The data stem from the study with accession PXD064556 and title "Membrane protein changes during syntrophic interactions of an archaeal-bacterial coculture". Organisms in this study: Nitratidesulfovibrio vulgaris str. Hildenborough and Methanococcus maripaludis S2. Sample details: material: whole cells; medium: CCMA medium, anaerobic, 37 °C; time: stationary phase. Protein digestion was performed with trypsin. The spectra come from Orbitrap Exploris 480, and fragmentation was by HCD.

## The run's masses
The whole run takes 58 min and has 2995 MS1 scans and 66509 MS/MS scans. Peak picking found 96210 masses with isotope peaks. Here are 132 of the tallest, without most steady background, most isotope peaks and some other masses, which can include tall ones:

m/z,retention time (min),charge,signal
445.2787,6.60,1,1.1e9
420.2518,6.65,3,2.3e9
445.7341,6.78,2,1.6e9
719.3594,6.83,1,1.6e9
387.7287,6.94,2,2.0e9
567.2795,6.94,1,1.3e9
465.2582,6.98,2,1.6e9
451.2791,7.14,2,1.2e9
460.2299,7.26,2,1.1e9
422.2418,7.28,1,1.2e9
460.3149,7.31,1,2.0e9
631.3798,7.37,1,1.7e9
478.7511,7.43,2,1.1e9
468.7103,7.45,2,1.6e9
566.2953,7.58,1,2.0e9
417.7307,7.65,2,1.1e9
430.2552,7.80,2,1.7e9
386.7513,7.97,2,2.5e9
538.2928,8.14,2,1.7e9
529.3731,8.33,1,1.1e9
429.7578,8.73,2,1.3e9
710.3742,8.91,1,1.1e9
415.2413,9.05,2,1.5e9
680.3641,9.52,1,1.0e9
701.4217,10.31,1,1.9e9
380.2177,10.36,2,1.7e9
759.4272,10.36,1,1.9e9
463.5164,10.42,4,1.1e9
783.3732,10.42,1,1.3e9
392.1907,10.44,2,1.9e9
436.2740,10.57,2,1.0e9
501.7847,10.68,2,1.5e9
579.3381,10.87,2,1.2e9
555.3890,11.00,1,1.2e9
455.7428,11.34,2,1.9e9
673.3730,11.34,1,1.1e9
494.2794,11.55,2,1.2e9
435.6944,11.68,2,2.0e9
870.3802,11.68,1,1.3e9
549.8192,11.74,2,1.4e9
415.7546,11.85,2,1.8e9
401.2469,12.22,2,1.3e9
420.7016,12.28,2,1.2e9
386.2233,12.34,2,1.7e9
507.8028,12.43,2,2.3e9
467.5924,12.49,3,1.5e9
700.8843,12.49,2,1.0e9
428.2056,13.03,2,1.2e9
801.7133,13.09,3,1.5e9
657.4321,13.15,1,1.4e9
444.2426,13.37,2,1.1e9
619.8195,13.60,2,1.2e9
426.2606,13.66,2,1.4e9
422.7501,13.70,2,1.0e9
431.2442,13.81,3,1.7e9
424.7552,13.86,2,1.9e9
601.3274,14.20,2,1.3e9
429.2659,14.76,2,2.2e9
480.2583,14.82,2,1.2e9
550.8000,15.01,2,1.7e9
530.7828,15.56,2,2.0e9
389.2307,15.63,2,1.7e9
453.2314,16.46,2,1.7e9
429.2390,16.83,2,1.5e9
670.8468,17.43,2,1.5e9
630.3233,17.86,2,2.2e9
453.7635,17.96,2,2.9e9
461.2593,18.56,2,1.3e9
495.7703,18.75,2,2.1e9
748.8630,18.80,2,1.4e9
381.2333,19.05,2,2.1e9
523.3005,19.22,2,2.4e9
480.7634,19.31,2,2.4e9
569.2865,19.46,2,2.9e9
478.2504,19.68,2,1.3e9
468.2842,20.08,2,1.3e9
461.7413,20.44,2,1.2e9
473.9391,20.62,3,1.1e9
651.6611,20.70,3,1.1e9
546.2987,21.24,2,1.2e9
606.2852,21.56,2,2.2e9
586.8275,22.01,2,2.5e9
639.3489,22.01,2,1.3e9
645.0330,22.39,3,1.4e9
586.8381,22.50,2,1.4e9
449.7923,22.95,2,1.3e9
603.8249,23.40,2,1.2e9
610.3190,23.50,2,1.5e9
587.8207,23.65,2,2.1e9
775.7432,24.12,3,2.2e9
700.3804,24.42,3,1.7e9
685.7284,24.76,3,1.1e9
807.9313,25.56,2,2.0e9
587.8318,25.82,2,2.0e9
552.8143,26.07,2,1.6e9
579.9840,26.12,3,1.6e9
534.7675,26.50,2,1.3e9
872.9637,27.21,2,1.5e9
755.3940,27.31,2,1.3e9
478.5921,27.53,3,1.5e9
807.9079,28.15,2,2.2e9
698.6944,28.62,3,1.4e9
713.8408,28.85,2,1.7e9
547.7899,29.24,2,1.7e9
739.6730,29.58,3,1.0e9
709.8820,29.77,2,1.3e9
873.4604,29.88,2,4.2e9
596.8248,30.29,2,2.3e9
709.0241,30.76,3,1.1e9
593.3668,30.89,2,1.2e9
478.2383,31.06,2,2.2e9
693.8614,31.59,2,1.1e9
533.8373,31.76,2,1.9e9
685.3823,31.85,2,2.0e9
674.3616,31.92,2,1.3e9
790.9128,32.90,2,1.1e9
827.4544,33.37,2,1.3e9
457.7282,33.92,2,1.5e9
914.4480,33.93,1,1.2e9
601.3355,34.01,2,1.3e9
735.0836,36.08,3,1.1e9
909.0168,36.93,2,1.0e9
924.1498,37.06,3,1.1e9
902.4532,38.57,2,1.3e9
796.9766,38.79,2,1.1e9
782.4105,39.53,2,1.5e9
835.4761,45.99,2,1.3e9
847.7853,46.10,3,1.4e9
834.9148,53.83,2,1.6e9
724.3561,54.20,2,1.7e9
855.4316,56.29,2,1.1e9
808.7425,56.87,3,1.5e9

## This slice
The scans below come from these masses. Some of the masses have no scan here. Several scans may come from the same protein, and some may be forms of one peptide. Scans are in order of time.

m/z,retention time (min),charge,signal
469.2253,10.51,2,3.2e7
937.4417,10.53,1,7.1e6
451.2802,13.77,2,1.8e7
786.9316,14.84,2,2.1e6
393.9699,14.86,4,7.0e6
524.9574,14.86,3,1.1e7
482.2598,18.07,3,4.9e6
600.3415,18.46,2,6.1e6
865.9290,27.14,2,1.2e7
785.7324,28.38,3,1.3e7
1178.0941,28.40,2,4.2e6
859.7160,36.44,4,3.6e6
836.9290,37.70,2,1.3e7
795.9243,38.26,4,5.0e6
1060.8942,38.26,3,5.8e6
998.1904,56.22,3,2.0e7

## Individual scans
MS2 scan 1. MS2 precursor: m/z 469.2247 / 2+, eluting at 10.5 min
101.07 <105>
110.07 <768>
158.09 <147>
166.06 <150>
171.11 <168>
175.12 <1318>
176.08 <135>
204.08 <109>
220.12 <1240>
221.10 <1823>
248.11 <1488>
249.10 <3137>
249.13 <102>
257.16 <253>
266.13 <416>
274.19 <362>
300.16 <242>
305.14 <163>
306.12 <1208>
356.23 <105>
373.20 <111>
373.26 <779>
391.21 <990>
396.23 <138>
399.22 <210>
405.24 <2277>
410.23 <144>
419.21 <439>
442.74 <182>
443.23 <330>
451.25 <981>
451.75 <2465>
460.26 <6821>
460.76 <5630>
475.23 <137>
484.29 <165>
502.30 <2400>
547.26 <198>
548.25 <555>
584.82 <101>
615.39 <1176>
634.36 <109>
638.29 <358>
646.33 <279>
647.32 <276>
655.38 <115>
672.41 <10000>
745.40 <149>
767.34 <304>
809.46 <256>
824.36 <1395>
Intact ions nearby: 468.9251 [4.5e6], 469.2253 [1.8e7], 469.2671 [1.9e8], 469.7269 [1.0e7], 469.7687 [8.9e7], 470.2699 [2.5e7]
Peak annotations: 175.12 -> y1, 475.23 -> y4, 638.29 -> y5, 767.34 -> y6, 824.36 -> y7, 171.11 -> b2, 300.16 -> b3, 158.09 -> y1-17
Peptide candidates:
- IGEYNGER (highly likely, 90%)
Looks chimeric with: QHGIEVVR (2+), giving 266.13 -> b2, 274.19 -> y2, 373.26 -> y3, 502.30 -> y4, 615.39 -> y5, 672.41 -> y6, 809.46 -> y7

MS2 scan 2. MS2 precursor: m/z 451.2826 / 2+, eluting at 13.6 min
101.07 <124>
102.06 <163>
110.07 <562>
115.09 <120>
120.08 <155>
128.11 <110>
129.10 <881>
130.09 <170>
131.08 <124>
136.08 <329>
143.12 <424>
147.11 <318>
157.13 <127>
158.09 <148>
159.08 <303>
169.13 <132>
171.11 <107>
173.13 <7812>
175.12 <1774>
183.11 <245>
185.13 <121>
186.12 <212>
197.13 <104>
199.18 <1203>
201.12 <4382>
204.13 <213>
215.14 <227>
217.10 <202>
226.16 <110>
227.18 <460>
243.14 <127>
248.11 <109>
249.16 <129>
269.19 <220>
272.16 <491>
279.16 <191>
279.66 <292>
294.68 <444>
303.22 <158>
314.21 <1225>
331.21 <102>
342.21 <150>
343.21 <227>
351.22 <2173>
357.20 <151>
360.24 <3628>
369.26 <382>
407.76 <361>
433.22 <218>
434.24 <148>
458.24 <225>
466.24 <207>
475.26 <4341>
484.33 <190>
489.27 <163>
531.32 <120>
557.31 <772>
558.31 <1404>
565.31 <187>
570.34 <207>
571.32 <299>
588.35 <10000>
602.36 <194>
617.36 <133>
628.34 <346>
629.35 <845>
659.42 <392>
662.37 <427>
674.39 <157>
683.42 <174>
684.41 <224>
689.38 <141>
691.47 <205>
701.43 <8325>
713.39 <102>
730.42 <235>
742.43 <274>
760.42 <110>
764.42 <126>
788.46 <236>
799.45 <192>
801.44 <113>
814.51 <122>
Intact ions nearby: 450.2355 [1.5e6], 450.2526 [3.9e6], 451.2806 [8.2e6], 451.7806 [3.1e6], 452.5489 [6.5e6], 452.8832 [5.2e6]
Peak annotations: 175.12 -> y1, 303.22 -> y2, 360.24 -> y3, 475.26 -> y4, 588.35 -> y5, 294.68 -> y5(2+), 701.43 -> y6, 351.22 -> y6(2+), 814.51 -> y7, 407.76 -> y7(2+), 201.12 -> b2, 314.21 -> b3, 158.09 -> y1-17, 343.21 -> y3-17, 458.24 -> y4-17, 570.34 -> y5-18, 571.32 -> y5-17, 683.42 -> y6-18, 684.41 -> y6-17, 183.11 -> b2-18, 173.13 -> a2, 186.12 -> internal GK, 199.18 -> internal LI-28, 227.18 -> internal LI
Peptide candidates:
- SLILDGKR (highly likely, 90%)
Looks chimeric with: TGLAPEGVR (2+), giving 159.08 -> b2, 272.16 -> b3, 331.21 -> y3, 557.31 -> y5, 628.34 -> y6

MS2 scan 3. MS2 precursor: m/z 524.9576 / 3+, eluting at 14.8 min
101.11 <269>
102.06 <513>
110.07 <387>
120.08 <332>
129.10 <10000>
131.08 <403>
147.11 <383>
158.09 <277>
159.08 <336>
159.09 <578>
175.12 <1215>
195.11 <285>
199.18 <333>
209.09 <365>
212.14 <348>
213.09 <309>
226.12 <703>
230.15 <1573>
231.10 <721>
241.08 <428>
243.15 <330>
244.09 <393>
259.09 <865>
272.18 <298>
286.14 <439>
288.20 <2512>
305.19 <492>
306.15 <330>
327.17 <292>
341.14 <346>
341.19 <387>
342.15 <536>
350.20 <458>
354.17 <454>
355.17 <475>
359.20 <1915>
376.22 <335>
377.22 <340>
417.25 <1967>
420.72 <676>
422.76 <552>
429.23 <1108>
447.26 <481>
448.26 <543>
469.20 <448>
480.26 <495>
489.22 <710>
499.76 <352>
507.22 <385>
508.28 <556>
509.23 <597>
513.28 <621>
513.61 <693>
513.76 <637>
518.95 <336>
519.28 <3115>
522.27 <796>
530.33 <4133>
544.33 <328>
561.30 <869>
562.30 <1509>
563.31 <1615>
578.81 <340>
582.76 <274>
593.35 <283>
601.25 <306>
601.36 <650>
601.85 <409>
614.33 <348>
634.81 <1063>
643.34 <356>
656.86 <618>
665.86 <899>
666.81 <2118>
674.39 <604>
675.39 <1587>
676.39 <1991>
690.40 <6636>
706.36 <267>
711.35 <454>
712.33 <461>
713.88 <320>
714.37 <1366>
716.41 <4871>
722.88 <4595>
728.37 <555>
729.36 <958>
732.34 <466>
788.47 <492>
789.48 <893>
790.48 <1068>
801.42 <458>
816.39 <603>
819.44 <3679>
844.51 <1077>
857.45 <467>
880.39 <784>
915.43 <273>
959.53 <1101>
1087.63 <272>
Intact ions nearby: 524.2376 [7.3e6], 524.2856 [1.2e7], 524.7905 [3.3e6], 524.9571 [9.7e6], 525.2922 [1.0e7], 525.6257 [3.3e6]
Peak annotations: 175.12 -> y1, 288.20 -> y2, 417.25 -> y3, 530.33 -> y4, 716.41 -> y5, 844.51 -> y6, 422.76 -> y6(2+), 959.53 -> y7, 1087.63 -> y8, 665.86 -> y10(2+), 722.88 -> y11(2+), 243.15 -> b2, 614.33 -> b5, 729.36 -> b6, 857.45 -> b7, 429.23 -> b7(2+), 522.27 -> b8(2+), 578.81 -> b9(2+), 643.34 -> b10(2+), 158.09 -> y1-17, 350.20 -> y5-17(2+), 656.86 -> y10-18(2+), 713.88 -> y11-18(2+), 714.37 -> y11-17(2+), 226.12 -> b2-17, 355.17 -> b3-17, 469.20 -> b4-17, 711.35 -> b6-18, 712.33 -> b6-17, 420.72 -> b7-17(2+), 513.76 -> b8-17(2+), 101.11 -> a1, 518.95 -> prec-18(3+), 519.28 -> prec-17(3+), 244.09 -> internal NE, 102.06 -> imm. E, 159.09 -> imm. W
Peptide candidates:
- KNENKDKWIELR (almost certain, 99%)
Looks chimeric with: TKEPLTGFR (2+), giving 230.15 -> b2, 359.20 -> b3, 593.35 -> y5, 690.40 -> y6, 819.44 -> y7

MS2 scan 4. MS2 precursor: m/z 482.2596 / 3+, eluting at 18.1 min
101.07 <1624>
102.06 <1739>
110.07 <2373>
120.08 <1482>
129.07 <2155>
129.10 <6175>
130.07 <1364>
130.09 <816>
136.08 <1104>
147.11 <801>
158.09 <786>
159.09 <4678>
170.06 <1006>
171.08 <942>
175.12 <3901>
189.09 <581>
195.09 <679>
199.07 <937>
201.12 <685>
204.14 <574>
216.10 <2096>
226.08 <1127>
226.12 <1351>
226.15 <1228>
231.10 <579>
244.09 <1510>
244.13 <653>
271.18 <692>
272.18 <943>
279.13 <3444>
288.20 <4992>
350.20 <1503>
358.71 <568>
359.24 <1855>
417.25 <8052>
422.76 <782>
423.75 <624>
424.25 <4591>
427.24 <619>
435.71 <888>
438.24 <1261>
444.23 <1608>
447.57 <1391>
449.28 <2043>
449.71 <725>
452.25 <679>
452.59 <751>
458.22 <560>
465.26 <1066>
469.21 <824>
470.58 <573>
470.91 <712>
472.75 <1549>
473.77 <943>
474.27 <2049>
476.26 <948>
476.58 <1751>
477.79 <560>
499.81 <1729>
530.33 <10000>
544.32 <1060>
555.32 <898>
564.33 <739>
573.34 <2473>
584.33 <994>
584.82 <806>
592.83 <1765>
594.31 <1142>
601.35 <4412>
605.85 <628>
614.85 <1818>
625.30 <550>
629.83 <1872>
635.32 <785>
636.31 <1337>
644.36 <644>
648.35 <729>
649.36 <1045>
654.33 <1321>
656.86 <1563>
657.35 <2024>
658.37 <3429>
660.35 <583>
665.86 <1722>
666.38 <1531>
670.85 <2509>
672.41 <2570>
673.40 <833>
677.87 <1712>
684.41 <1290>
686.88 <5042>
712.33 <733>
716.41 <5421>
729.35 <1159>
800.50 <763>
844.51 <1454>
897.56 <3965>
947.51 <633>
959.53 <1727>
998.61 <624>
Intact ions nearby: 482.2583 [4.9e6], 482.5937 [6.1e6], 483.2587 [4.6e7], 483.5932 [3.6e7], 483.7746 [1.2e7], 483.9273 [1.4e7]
Against scan 3, this peptide measures about 128.09 Da lighter. Shared peaks include scan 3's y2, y3, y4, y5, y6, y6(2+), y7 and y10(2+). Moved by the same mass, divided by the ion's charge: scan 3's b7 to 729.35 (b6 here), b8(2+) to 458.22 (b7(2+) here).
Peak annotations: 175.12 -> y1, 288.20 -> y2, 417.25 -> y3, 530.33 -> y4, 716.41 -> y5, 358.71 -> y5(2+), 844.51 -> y6, 422.76 -> y6(2+), 959.53 -> y7, 544.32 -> y8(2+), 601.35 -> y9(2+), 665.86 -> y10(2+), 244.09 -> b2, 729.35 -> b6, 458.22 -> b7(2+), 158.09 -> y1-17, 271.18 -> y2-17, 350.20 -> y5-17(2+), 592.83 -> y9-17(2+), 656.86 -> y10-18(2+), 657.35 -> y10-17(2+), 226.08 -> b2-18, 469.21 -> b4-17, 712.33 -> b6-17, 449.71 -> b7-17(2+), 216.10 -> a2, 476.26 -> prec-18(3+), 476.58 -> prec-17(3+), 102.06 -> imm. E, 159.09 -> imm. W
Peptide candidates:
- NENKDKWIELR (almost certain, 99%)

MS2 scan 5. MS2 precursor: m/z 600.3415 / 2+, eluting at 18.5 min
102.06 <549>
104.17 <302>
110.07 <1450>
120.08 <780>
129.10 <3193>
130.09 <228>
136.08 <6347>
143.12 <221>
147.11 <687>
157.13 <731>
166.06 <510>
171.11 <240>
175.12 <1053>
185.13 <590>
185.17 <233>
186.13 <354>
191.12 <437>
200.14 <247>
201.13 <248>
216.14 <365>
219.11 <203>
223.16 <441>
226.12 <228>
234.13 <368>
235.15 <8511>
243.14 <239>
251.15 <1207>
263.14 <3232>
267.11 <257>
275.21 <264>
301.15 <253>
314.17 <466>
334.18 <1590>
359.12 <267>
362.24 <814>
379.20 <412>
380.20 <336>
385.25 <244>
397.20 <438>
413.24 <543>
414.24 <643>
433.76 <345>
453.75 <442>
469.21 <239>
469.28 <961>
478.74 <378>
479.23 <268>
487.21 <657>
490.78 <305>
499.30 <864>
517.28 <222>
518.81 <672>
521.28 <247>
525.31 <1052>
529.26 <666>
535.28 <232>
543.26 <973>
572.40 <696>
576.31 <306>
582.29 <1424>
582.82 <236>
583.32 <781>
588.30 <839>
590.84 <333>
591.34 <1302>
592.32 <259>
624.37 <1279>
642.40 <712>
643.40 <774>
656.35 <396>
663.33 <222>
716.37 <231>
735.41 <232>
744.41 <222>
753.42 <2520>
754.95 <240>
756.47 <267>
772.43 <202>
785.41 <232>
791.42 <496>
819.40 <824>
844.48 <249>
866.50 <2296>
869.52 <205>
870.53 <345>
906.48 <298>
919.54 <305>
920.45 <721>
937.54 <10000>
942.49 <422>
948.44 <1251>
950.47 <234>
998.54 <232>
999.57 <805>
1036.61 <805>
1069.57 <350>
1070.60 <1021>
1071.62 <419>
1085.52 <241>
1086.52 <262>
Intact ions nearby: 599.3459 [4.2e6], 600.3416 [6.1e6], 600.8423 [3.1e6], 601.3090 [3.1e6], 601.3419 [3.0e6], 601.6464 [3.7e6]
Peak annotations: 147.11 -> y1, 275.21 -> y2, 362.24 -> y3, 525.31 -> y4, 624.37 -> y5, 753.42 -> y6, 866.50 -> y7, 433.76 -> y7(2+), 937.54 -> y8, 469.28 -> y8(2+), 1036.61 -> y9, 518.81 -> y9(2+), 263.14 -> b2, 334.18 -> b3, 576.31 -> b5, 129.10 -> y1-18, 130.09 -> y1-17, 735.41 -> y6-18, 919.54 -> y8-18, 235.15 -> a2, 591.34 -> prec-18(2+), 143.12 -> internal VA-28, 157.13 -> internal AL-28, 171.11 -> internal VA, 185.13 -> internal AL, 216.14 -> internal SK, 243.14 -> internal LE, 314.17 -> internal ALE, 379.20 -> internal YSK, 413.24 -> internal VALE, 102.06 -> imm. E, 136.08 -> imm. Y
Peptide candidates:
- YVALEVYSKK (almost certain, 99%)

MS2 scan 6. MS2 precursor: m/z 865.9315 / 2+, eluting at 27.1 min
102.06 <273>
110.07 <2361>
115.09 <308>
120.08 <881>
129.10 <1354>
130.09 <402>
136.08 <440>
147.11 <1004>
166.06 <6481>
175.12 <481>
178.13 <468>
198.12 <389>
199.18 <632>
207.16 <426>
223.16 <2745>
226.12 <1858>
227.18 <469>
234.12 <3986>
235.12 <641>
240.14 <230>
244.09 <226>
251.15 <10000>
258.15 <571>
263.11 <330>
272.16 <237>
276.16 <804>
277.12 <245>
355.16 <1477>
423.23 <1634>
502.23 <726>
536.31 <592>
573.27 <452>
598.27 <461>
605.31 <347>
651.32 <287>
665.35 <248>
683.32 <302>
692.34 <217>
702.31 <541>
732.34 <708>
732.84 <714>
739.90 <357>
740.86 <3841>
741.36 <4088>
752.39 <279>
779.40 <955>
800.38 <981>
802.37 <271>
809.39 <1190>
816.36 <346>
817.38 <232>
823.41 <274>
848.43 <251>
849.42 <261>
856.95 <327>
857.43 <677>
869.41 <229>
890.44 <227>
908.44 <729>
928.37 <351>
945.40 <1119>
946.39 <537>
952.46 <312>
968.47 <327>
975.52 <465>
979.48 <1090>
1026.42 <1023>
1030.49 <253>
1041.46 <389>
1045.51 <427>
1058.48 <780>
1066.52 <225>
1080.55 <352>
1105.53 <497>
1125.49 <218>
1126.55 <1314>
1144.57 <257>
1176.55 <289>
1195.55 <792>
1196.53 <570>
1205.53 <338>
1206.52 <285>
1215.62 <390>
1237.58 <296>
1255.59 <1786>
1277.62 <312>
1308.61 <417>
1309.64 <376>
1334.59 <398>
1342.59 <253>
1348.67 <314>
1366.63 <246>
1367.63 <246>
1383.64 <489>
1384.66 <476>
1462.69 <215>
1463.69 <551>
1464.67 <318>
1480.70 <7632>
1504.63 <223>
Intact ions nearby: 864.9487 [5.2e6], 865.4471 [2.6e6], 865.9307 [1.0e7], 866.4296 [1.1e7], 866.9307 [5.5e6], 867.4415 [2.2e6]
Peak annotations: 147.11 -> y1, 276.16 -> y2, 423.23 -> y3, 536.31 -> y4, 665.35 -> y5, 779.40 -> y6, 908.44 -> y7, 979.48 -> y8, 1126.55 -> y9, 1255.59 -> y10, 1383.64 -> y11, 1480.70 -> y12, 740.86 -> y12(2+), 809.39 -> y13(2+), 251.15 -> b2, 605.31 -> b5, 823.41 -> b7, 952.46 -> b8, 1195.55 -> b10, 598.27 -> b10(2+), 129.10 -> y1-18, 130.09 -> y1-17, 258.15 -> y2-18, 890.44 -> y7-18, 1237.58 -> y10-18, 1366.63 -> y11-17, 683.32 -> y11-18(2+), 1462.69 -> y12-18, 1463.69 -> y12-17, 732.34 -> y12-17(2+), 800.38 -> y13-18(2+), 223.16 -> a2, 198.12 -> internal PQ-28, 226.12 -> internal PQ, 244.09 -> internal EN, 277.12 -> internal EF, 355.16 -> internal PQE, 502.23 -> internal PQEF, 573.27 -> internal PQEFA, 702.31 -> internal PQEFAE, 102.06 -> imm. E, 110.07 -> imm. H, 120.08 -> imm. F, 732.84 -> y12-17(2+)+i, 741.36 -> y12(2+)+i, 1367.63 -> y11-17+i
Peptide candidates:
- IHPQEFAENEIFEK (almost certain, 99%)

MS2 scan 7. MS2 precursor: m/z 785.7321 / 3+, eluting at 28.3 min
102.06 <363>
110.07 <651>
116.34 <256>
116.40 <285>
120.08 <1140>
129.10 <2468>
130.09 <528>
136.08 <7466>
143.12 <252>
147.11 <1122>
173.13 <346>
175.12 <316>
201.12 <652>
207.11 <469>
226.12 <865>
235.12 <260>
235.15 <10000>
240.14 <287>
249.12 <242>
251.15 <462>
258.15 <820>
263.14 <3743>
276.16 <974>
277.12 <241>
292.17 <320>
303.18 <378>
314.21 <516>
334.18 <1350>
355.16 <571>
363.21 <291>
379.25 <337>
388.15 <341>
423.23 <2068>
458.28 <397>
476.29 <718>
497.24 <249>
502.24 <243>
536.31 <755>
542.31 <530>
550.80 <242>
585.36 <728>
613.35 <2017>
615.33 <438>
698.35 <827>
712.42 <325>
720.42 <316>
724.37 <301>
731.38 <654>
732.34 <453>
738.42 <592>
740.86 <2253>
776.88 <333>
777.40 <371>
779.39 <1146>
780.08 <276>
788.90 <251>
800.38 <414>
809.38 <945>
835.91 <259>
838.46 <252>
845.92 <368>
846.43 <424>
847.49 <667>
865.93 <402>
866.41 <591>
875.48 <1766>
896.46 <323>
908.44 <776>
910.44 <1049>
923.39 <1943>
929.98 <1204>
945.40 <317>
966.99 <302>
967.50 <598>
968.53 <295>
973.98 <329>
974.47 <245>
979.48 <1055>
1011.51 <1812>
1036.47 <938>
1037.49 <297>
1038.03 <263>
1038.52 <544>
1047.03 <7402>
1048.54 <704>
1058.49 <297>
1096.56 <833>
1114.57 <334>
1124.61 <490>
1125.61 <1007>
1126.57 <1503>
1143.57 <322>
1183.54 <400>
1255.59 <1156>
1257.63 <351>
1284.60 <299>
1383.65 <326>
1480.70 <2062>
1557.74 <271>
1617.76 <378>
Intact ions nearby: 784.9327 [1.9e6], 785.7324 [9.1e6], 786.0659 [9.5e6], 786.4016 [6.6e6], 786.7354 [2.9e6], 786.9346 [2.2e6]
Against scan 6, this peptide measures about 624.33 Da heavier. Recurring here: scan 6's y4, y7, y8, y10, y11, y12, y12(2+) and y13(2+). Moved by the same mass, divided by the ion's charge: scan 6's b2 to 875.48 (b7 here), b10(2+) to 910.44 (b15(2+) here).
Peak annotations: 147.11 -> y1, 276.16 -> y2, 423.23 -> y3, 536.31 -> y4, 908.44 -> y7, 979.48 -> y8, 1255.59 -> y10, 1383.65 -> y11, 1480.70 -> y12, 740.86 -> y12(2+), 1617.76 -> y13, 809.38 -> y13(2+), 865.93 -> y14(2+), 929.98 -> y15(2+), 1011.51 -> y16(2+), 1047.03 -> y17(2+), 698.35 -> y17(3+), 1096.56 -> y18(2+), 731.38 -> y18(3+), 263.14 -> b2, 334.18 -> b3, 497.24 -> b4, 738.42 -> b6, 875.48 -> b7, 550.80 -> b9(2+), 615.33 -> b10(2+), 724.37 -> b12(2+), 788.90 -> b13(2+), 845.92 -> b14(2+), 910.44 -> b15(2+), 129.10 -> y1-18, 130.09 -> y1-17, 258.15 -> y2-18, 732.34 -> y12-17(2+), 800.38 -> y13-18(2+), 1038.03 -> y17-18(2+), 1038.52 -> y17-17(2+), 235.15 -> a2, 847.49 -> a7, 226.12 -> internal PQ, 235.12 -> internal HP, 249.12 -> internal EF-28, 251.15 -> internal IH, 277.12 -> internal EF, 292.17 -> internal YK, 355.16 -> internal PQE, 379.25 -> internal KIH, 476.29 -> internal AYKI, 502.24 -> internal PQEF, 542.31 -> internal YKIH, 102.06 -> imm. E, 110.07 -> imm. H, 120.08 -> imm. F, 136.08 -> imm. Y, 846.43 -> b14(2+)+i
Peptide candidates:
- YVAYKIHPQEFAENEIFEK (almost certain, 99%)

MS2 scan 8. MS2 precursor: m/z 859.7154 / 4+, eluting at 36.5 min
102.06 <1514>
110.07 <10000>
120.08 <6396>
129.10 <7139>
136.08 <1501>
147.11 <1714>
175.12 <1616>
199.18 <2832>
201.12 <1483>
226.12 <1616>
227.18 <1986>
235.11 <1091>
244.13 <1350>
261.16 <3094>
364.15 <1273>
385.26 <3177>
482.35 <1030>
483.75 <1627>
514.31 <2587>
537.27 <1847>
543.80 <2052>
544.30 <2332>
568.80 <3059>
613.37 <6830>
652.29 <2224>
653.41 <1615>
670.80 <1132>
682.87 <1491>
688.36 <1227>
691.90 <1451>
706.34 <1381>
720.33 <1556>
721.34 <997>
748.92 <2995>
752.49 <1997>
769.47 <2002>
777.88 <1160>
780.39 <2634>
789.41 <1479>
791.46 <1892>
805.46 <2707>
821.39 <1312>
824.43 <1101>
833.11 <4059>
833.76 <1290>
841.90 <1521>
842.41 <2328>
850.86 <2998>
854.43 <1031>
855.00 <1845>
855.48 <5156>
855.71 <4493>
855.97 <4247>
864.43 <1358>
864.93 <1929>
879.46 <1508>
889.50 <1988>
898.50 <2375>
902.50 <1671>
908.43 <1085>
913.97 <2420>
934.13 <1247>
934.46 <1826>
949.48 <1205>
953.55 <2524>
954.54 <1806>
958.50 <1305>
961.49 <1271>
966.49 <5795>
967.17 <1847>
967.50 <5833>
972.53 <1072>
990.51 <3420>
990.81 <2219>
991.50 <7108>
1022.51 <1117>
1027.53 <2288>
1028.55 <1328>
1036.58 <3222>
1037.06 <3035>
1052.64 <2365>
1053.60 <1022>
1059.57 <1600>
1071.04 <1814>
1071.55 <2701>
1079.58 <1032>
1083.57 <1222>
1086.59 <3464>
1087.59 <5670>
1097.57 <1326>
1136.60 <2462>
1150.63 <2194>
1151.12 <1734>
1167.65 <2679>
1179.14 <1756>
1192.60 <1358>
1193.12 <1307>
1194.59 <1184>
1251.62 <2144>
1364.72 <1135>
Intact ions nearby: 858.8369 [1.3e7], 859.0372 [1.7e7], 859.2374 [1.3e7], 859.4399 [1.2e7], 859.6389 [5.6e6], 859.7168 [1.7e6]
Peak annotations: 147.11 -> y1, 261.16 -> y2, 537.27 -> y4, 652.29 -> y5, 780.39 -> y6, 879.46 -> y7, 966.49 -> y8, 483.75 -> y8(2+), 1079.58 -> y9, 1136.60 -> y10, 568.80 -> y10(2+), 1251.62 -> y11, 1364.72 -> y12, 682.87 -> y12(2+), 864.43 -> y15(2+), 913.97 -> y16(2+), 1027.53 -> y18(2+), 1071.04 -> y19(2+), 1192.60 -> y21(2+), 482.35 -> b4, 653.41 -> b6, 752.49 -> b7, 953.55 -> b9, 1167.65 -> b11, 691.90 -> b13(2+), 748.92 -> b14(2+), 805.46 -> b15(2+), 855.00 -> b16(2+), 898.50 -> b17(2+), 1036.58 -> b19(2+), 1150.63 -> b21(2+), 1179.14 -> b22(2+), 129.10 -> y1-18, 244.13 -> y2-17, 949.48 -> y8-17, 961.49 -> y17-18(2+), 889.50 -> b17-18(2+), 364.15 -> internal SFE, 102.06 -> imm. E, 120.08 -> imm. F, 864.93 -> y15(2+)+i, 967.50 -> y8+i, 1071.55 -> y19(2+)+i
Peptide candidates:
- VRLLGNVSNVDKSNIVSFELDGISVKDFENK (almost certain, 99%)

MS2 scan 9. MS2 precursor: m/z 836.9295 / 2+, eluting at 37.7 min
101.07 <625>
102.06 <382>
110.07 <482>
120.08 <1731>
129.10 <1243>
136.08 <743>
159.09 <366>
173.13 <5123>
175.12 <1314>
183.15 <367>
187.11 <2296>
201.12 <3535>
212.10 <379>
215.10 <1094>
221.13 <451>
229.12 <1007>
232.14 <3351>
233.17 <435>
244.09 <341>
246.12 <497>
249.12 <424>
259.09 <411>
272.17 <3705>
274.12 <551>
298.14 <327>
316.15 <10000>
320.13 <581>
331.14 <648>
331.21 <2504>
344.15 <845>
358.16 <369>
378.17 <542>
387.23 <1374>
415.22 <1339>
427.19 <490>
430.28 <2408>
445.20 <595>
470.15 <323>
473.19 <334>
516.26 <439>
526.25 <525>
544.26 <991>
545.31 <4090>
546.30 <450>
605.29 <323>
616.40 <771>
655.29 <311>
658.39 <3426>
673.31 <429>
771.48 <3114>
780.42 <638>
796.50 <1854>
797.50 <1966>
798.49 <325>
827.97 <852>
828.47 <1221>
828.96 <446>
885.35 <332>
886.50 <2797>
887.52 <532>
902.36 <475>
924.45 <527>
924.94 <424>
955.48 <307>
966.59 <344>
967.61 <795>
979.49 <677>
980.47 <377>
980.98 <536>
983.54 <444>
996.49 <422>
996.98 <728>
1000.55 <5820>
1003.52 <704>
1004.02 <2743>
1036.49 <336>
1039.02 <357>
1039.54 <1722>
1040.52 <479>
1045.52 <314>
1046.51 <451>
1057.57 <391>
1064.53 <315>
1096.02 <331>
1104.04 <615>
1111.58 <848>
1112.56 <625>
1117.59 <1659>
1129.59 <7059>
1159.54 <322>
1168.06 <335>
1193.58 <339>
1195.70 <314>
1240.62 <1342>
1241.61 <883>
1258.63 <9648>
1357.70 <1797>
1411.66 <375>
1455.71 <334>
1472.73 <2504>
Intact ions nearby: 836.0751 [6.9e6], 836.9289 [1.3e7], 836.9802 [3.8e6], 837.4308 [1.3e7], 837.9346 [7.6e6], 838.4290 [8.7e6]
Peak annotations: 175.12 -> y1, 232.14 -> y2, 331.21 -> y3, 430.28 -> y4, 545.31 -> y5, 658.39 -> y6, 771.48 -> y7, 886.50 -> y8, 1000.55 -> y9, 1129.59 -> y10, 1258.63 -> y11, 1357.70 -> y12, 1472.73 -> y13, 201.12 -> b2, 316.15 -> b3, 415.22 -> b4, 544.26 -> b5, 673.31 -> b6, 1111.58 -> y10-18, 1112.56 -> y10-17, 1240.62 -> y11-18, 1241.61 -> y11-17, 1455.71 -> y13-17, 298.14 -> b3-18, 526.25 -> b5-18, 655.29 -> b6-18, 885.35 -> b8-17, 173.13 -> a2, 387.23 -> a4, 187.11 -> internal DV-28, 215.10 -> internal DV, 229.12 -> internal LD, 244.09 -> internal EN, 259.09 -> internal EE, 344.15 -> internal DVE, 358.16 -> internal VEE, 473.19 -> internal DVEE, 102.06 -> imm. E
Peptide candidates:
- SLDVEENDLLDVVGR (almost certain, 99%)

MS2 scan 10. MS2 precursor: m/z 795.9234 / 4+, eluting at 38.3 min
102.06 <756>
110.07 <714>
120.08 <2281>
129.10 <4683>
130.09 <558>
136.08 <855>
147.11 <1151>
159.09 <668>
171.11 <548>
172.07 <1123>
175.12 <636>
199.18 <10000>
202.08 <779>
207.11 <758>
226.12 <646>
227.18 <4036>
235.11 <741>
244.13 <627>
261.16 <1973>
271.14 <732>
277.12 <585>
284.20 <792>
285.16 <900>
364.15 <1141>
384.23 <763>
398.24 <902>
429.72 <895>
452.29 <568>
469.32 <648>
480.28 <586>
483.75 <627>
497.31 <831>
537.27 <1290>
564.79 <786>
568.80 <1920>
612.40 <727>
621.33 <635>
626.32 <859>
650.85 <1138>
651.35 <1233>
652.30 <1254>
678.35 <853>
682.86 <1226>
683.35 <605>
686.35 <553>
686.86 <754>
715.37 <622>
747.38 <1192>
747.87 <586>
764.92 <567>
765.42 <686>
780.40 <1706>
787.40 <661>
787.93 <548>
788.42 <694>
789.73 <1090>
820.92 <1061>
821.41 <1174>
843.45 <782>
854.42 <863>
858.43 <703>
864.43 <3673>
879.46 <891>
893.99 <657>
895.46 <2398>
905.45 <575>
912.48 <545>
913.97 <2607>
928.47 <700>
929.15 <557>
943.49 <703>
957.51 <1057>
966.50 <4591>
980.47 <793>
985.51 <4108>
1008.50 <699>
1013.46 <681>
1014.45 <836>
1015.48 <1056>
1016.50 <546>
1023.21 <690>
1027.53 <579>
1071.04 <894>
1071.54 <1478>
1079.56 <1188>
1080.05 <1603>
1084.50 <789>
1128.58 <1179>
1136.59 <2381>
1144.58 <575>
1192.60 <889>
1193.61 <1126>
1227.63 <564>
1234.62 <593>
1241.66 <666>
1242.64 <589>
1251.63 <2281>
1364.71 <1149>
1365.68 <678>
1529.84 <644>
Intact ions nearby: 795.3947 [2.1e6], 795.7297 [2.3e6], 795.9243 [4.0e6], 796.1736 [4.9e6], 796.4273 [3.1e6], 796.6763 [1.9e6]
Relative to scan 8, the neutral mass is about 255.17 Da lighter. Shared peaks include that scan's y11, y12, y12(2+), y15(2+), y16(2+), y18(2+), y19(2+) and y21(2+). Moved by the same mass, divided by the ion's charge: scan 8's b4 to 227.18 (b2 here), b6 to 398.24 (b4 here), b7 to 497.31 (b5 here), b11 to 912.48 (b9 here), b14(2+) to 621.33 (b12(2+) here).
Peak annotations: 147.11 -> y1, 261.16 -> y2, 537.27 -> y4, 652.30 -> y5, 780.40 -> y6, 879.46 -> y7, 966.50 -> y8, 483.75 -> y8(2+), 1079.56 -> y9, 1136.59 -> y10, 568.80 -> y10(2+), 1251.63 -> y11, 626.32 -> y11(2+), 1364.71 -> y12, 682.86 -> y12(2+), 747.38 -> y13(2+), 820.92 -> y14(2+), 864.43 -> y15(2+), 913.97 -> y16(2+), 1027.53 -> y18(2+), 1071.04 -> y19(2+), 1192.60 -> y21(2+), 895.46 -> y24(3+), 928.47 -> y25(3+), 985.51 -> y27(3+), 1023.21 -> y28(3+), 227.18 -> b2, 284.20 -> b3, 398.24 -> b4, 497.31 -> b5, 912.48 -> b9, 1241.66 -> b12, 621.33 -> b12(2+), 129.10 -> y1-18, 130.09 -> y1-17, 244.13 -> y2-17, 1234.62 -> y11-17, 905.45 -> y16-17(2+), 480.28 -> b5-17, 199.18 -> a2, 469.32 -> a5, 171.11 -> internal LG, 172.07 -> internal GN, 202.08 -> internal SN, 207.11 -> internal SF-28, 235.11 -> internal SF, 271.14 -> internal GNV, 277.12 -> internal FE, 285.16 -> internal LGN, 364.15 -> internal SFE, 384.23 -> internal LGNV, 102.06 -> imm. E, 120.08 -> imm. F, 821.41 -> y14(2+)+i, 1071.54 -> y19(2+)+i
Peptide candidates:
- LLGNVSNVDKSNIVSFELDGISVKDFENK (almost certain, 99%)
Looks chimeric with: RRDVMAEVLTEAGYDFQMPR (3+), giving 175.12 -> y1, 678.35 -> y5, 858.43 -> b7, 1013.46 -> y8, 1084.50 -> y9

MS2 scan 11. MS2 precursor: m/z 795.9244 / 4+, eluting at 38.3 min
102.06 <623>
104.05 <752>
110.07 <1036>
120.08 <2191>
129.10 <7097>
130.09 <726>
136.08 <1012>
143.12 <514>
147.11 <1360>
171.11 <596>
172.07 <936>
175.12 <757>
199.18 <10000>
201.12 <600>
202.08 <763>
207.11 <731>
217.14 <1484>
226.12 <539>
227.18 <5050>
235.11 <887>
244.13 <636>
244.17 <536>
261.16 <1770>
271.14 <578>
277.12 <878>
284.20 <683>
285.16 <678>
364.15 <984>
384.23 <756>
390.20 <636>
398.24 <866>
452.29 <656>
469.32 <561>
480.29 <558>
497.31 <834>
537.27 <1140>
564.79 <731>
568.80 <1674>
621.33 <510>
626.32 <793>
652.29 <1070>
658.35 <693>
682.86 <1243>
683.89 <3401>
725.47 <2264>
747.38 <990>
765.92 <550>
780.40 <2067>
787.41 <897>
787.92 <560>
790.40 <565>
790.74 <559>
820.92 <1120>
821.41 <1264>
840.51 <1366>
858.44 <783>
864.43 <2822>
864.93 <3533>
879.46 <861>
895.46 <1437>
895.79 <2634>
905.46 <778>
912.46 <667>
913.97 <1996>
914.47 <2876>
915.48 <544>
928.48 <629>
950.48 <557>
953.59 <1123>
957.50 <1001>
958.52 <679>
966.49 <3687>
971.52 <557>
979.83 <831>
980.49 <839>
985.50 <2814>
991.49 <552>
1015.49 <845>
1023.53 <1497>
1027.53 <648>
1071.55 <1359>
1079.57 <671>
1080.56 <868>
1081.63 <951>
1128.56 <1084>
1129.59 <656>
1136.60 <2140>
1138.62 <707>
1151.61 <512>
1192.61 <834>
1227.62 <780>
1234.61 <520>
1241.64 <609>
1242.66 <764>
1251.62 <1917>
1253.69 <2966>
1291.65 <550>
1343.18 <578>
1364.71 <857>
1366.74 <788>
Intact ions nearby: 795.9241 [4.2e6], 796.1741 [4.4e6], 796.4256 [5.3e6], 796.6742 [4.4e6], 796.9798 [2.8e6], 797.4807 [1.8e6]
Same precursor as scan 10 and at about the same time. Shared peaks include that scan's y14(2+), y15(2+), y16(2+), y18(2+), y21(2+), y24(3+), y25(3+) and y27(3+).
Peak annotations: 147.11 -> y1, 261.16 -> y2, 390.20 -> y3, 537.27 -> y4, 652.29 -> y5, 780.40 -> y6, 879.46 -> y7, 966.49 -> y8, 1079.57 -> y9, 1136.60 -> y10, 568.80 -> y10(2+), 1251.62 -> y11, 626.32 -> y11(2+), 1364.71 -> y12, 682.86 -> y12(2+), 747.38 -> y13(2+), 820.92 -> y14(2+), 864.43 -> y15(2+), 913.97 -> y16(2+), 1027.53 -> y18(2+), 1192.61 -> y21(2+), 895.46 -> y24(3+), 928.48 -> y25(3+), 985.50 -> y27(3+), 227.18 -> b2, 284.20 -> b3, 398.24 -> b4, 497.31 -> b5, 1241.64 -> b12, 621.33 -> b12(2+), 1151.61 -> b22(2+), 129.10 -> y1-18, 130.09 -> y1-17, 244.13 -> y2-17, 1234.61 -> y11-17, 905.46 -> y16-17(2+), 480.29 -> b5-17, 199.18 -> a2, 469.32 -> a5, 143.12 -> internal LG-28, 171.11 -> internal LG, 172.07 -> internal GN, 201.12 -> internal IS, 202.08 -> internal SN, 207.11 -> internal SF-28, 235.11 -> internal SF, 271.14 -> internal GNV, 277.12 -> internal FE, 285.16 -> internal LGN, 364.15 -> internal SFE, 384.23 -> internal LGNV, 102.06 -> imm. E, 120.08 -> imm. F, 821.41 -> y14(2+)+i, 864.93 -> y15(2+)+i, 895.79 -> y24(3+)+i, 914.47 -> y16(2+)+i
Peptide candidates:
- LLGNVSNVDKSNIVSFELDGISVKDFENK (almost certain, 99%)

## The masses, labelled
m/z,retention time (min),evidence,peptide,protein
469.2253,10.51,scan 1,IGEYNGER,Conserved hypothetical archaeal protein (Q6LYC1)
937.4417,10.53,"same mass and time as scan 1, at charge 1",IGEYNGER,Conserved hypothetical archaeal protein (Q6LYC1)
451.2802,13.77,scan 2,SLILDGKR,Conserved hypothetical archaeal protein (Q6LYC1)
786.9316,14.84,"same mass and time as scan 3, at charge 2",KNENKDKWIELR,Conserved hypothetical archaeal protein (Q6LYC1)
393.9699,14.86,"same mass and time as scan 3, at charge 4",KNENKDKWIELR,Conserved hypothetical archaeal protein (Q6LYC1)
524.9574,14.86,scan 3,KNENKDKWIELR,Conserved hypothetical archaeal protein (Q6LYC1)
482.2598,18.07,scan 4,NENKDKWIELR,Conserved hypothetical archaeal protein (Q6LYC1)
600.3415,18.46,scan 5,YVALEVYSKK,Conserved hypothetical archaeal protein (Q6LYC1)
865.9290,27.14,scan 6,IHPQEFAENEIFEK,Conserved hypothetical archaeal protein (Q6LYC1)
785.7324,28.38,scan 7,YVAYKIHPQEFAENEIFEK,Conserved hypothetical archaeal protein (Q6LYC1)
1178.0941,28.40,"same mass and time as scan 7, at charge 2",YVAYKIHPQEFAENEIFEK,Conserved hypothetical archaeal protein (Q6LYC1)
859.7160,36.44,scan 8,VRLLGNVSNVDKSNIVSFELDGISVKDFENK,Conserved hypothetical archaeal protein (Q6LYC1)
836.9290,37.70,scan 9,SLDVEENDLLDVVGR,Conserved hypothetical archaeal protein (Q6LYC1)
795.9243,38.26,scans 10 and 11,LLGNVSNVDKSNIVSFELDGISVKDFENK,Conserved hypothetical archaeal protein (Q6LYC1)
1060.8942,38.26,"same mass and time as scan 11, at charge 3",LLGNVSNVDKSNIVSFELDGISVKDFENK,Conserved hypothetical archaeal protein (Q6LYC1)
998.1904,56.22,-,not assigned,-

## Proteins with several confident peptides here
- Scans 1, 2, 3, 4, 5, 6, 7, 8, 9, 10 and 11: 10 peptides of Conserved hypothetical archaeal protein (MMP1070, Q6LYC1, Methanococcus maripaludis). These scans cover residues 8-34 and 38-112 of its 210 residues.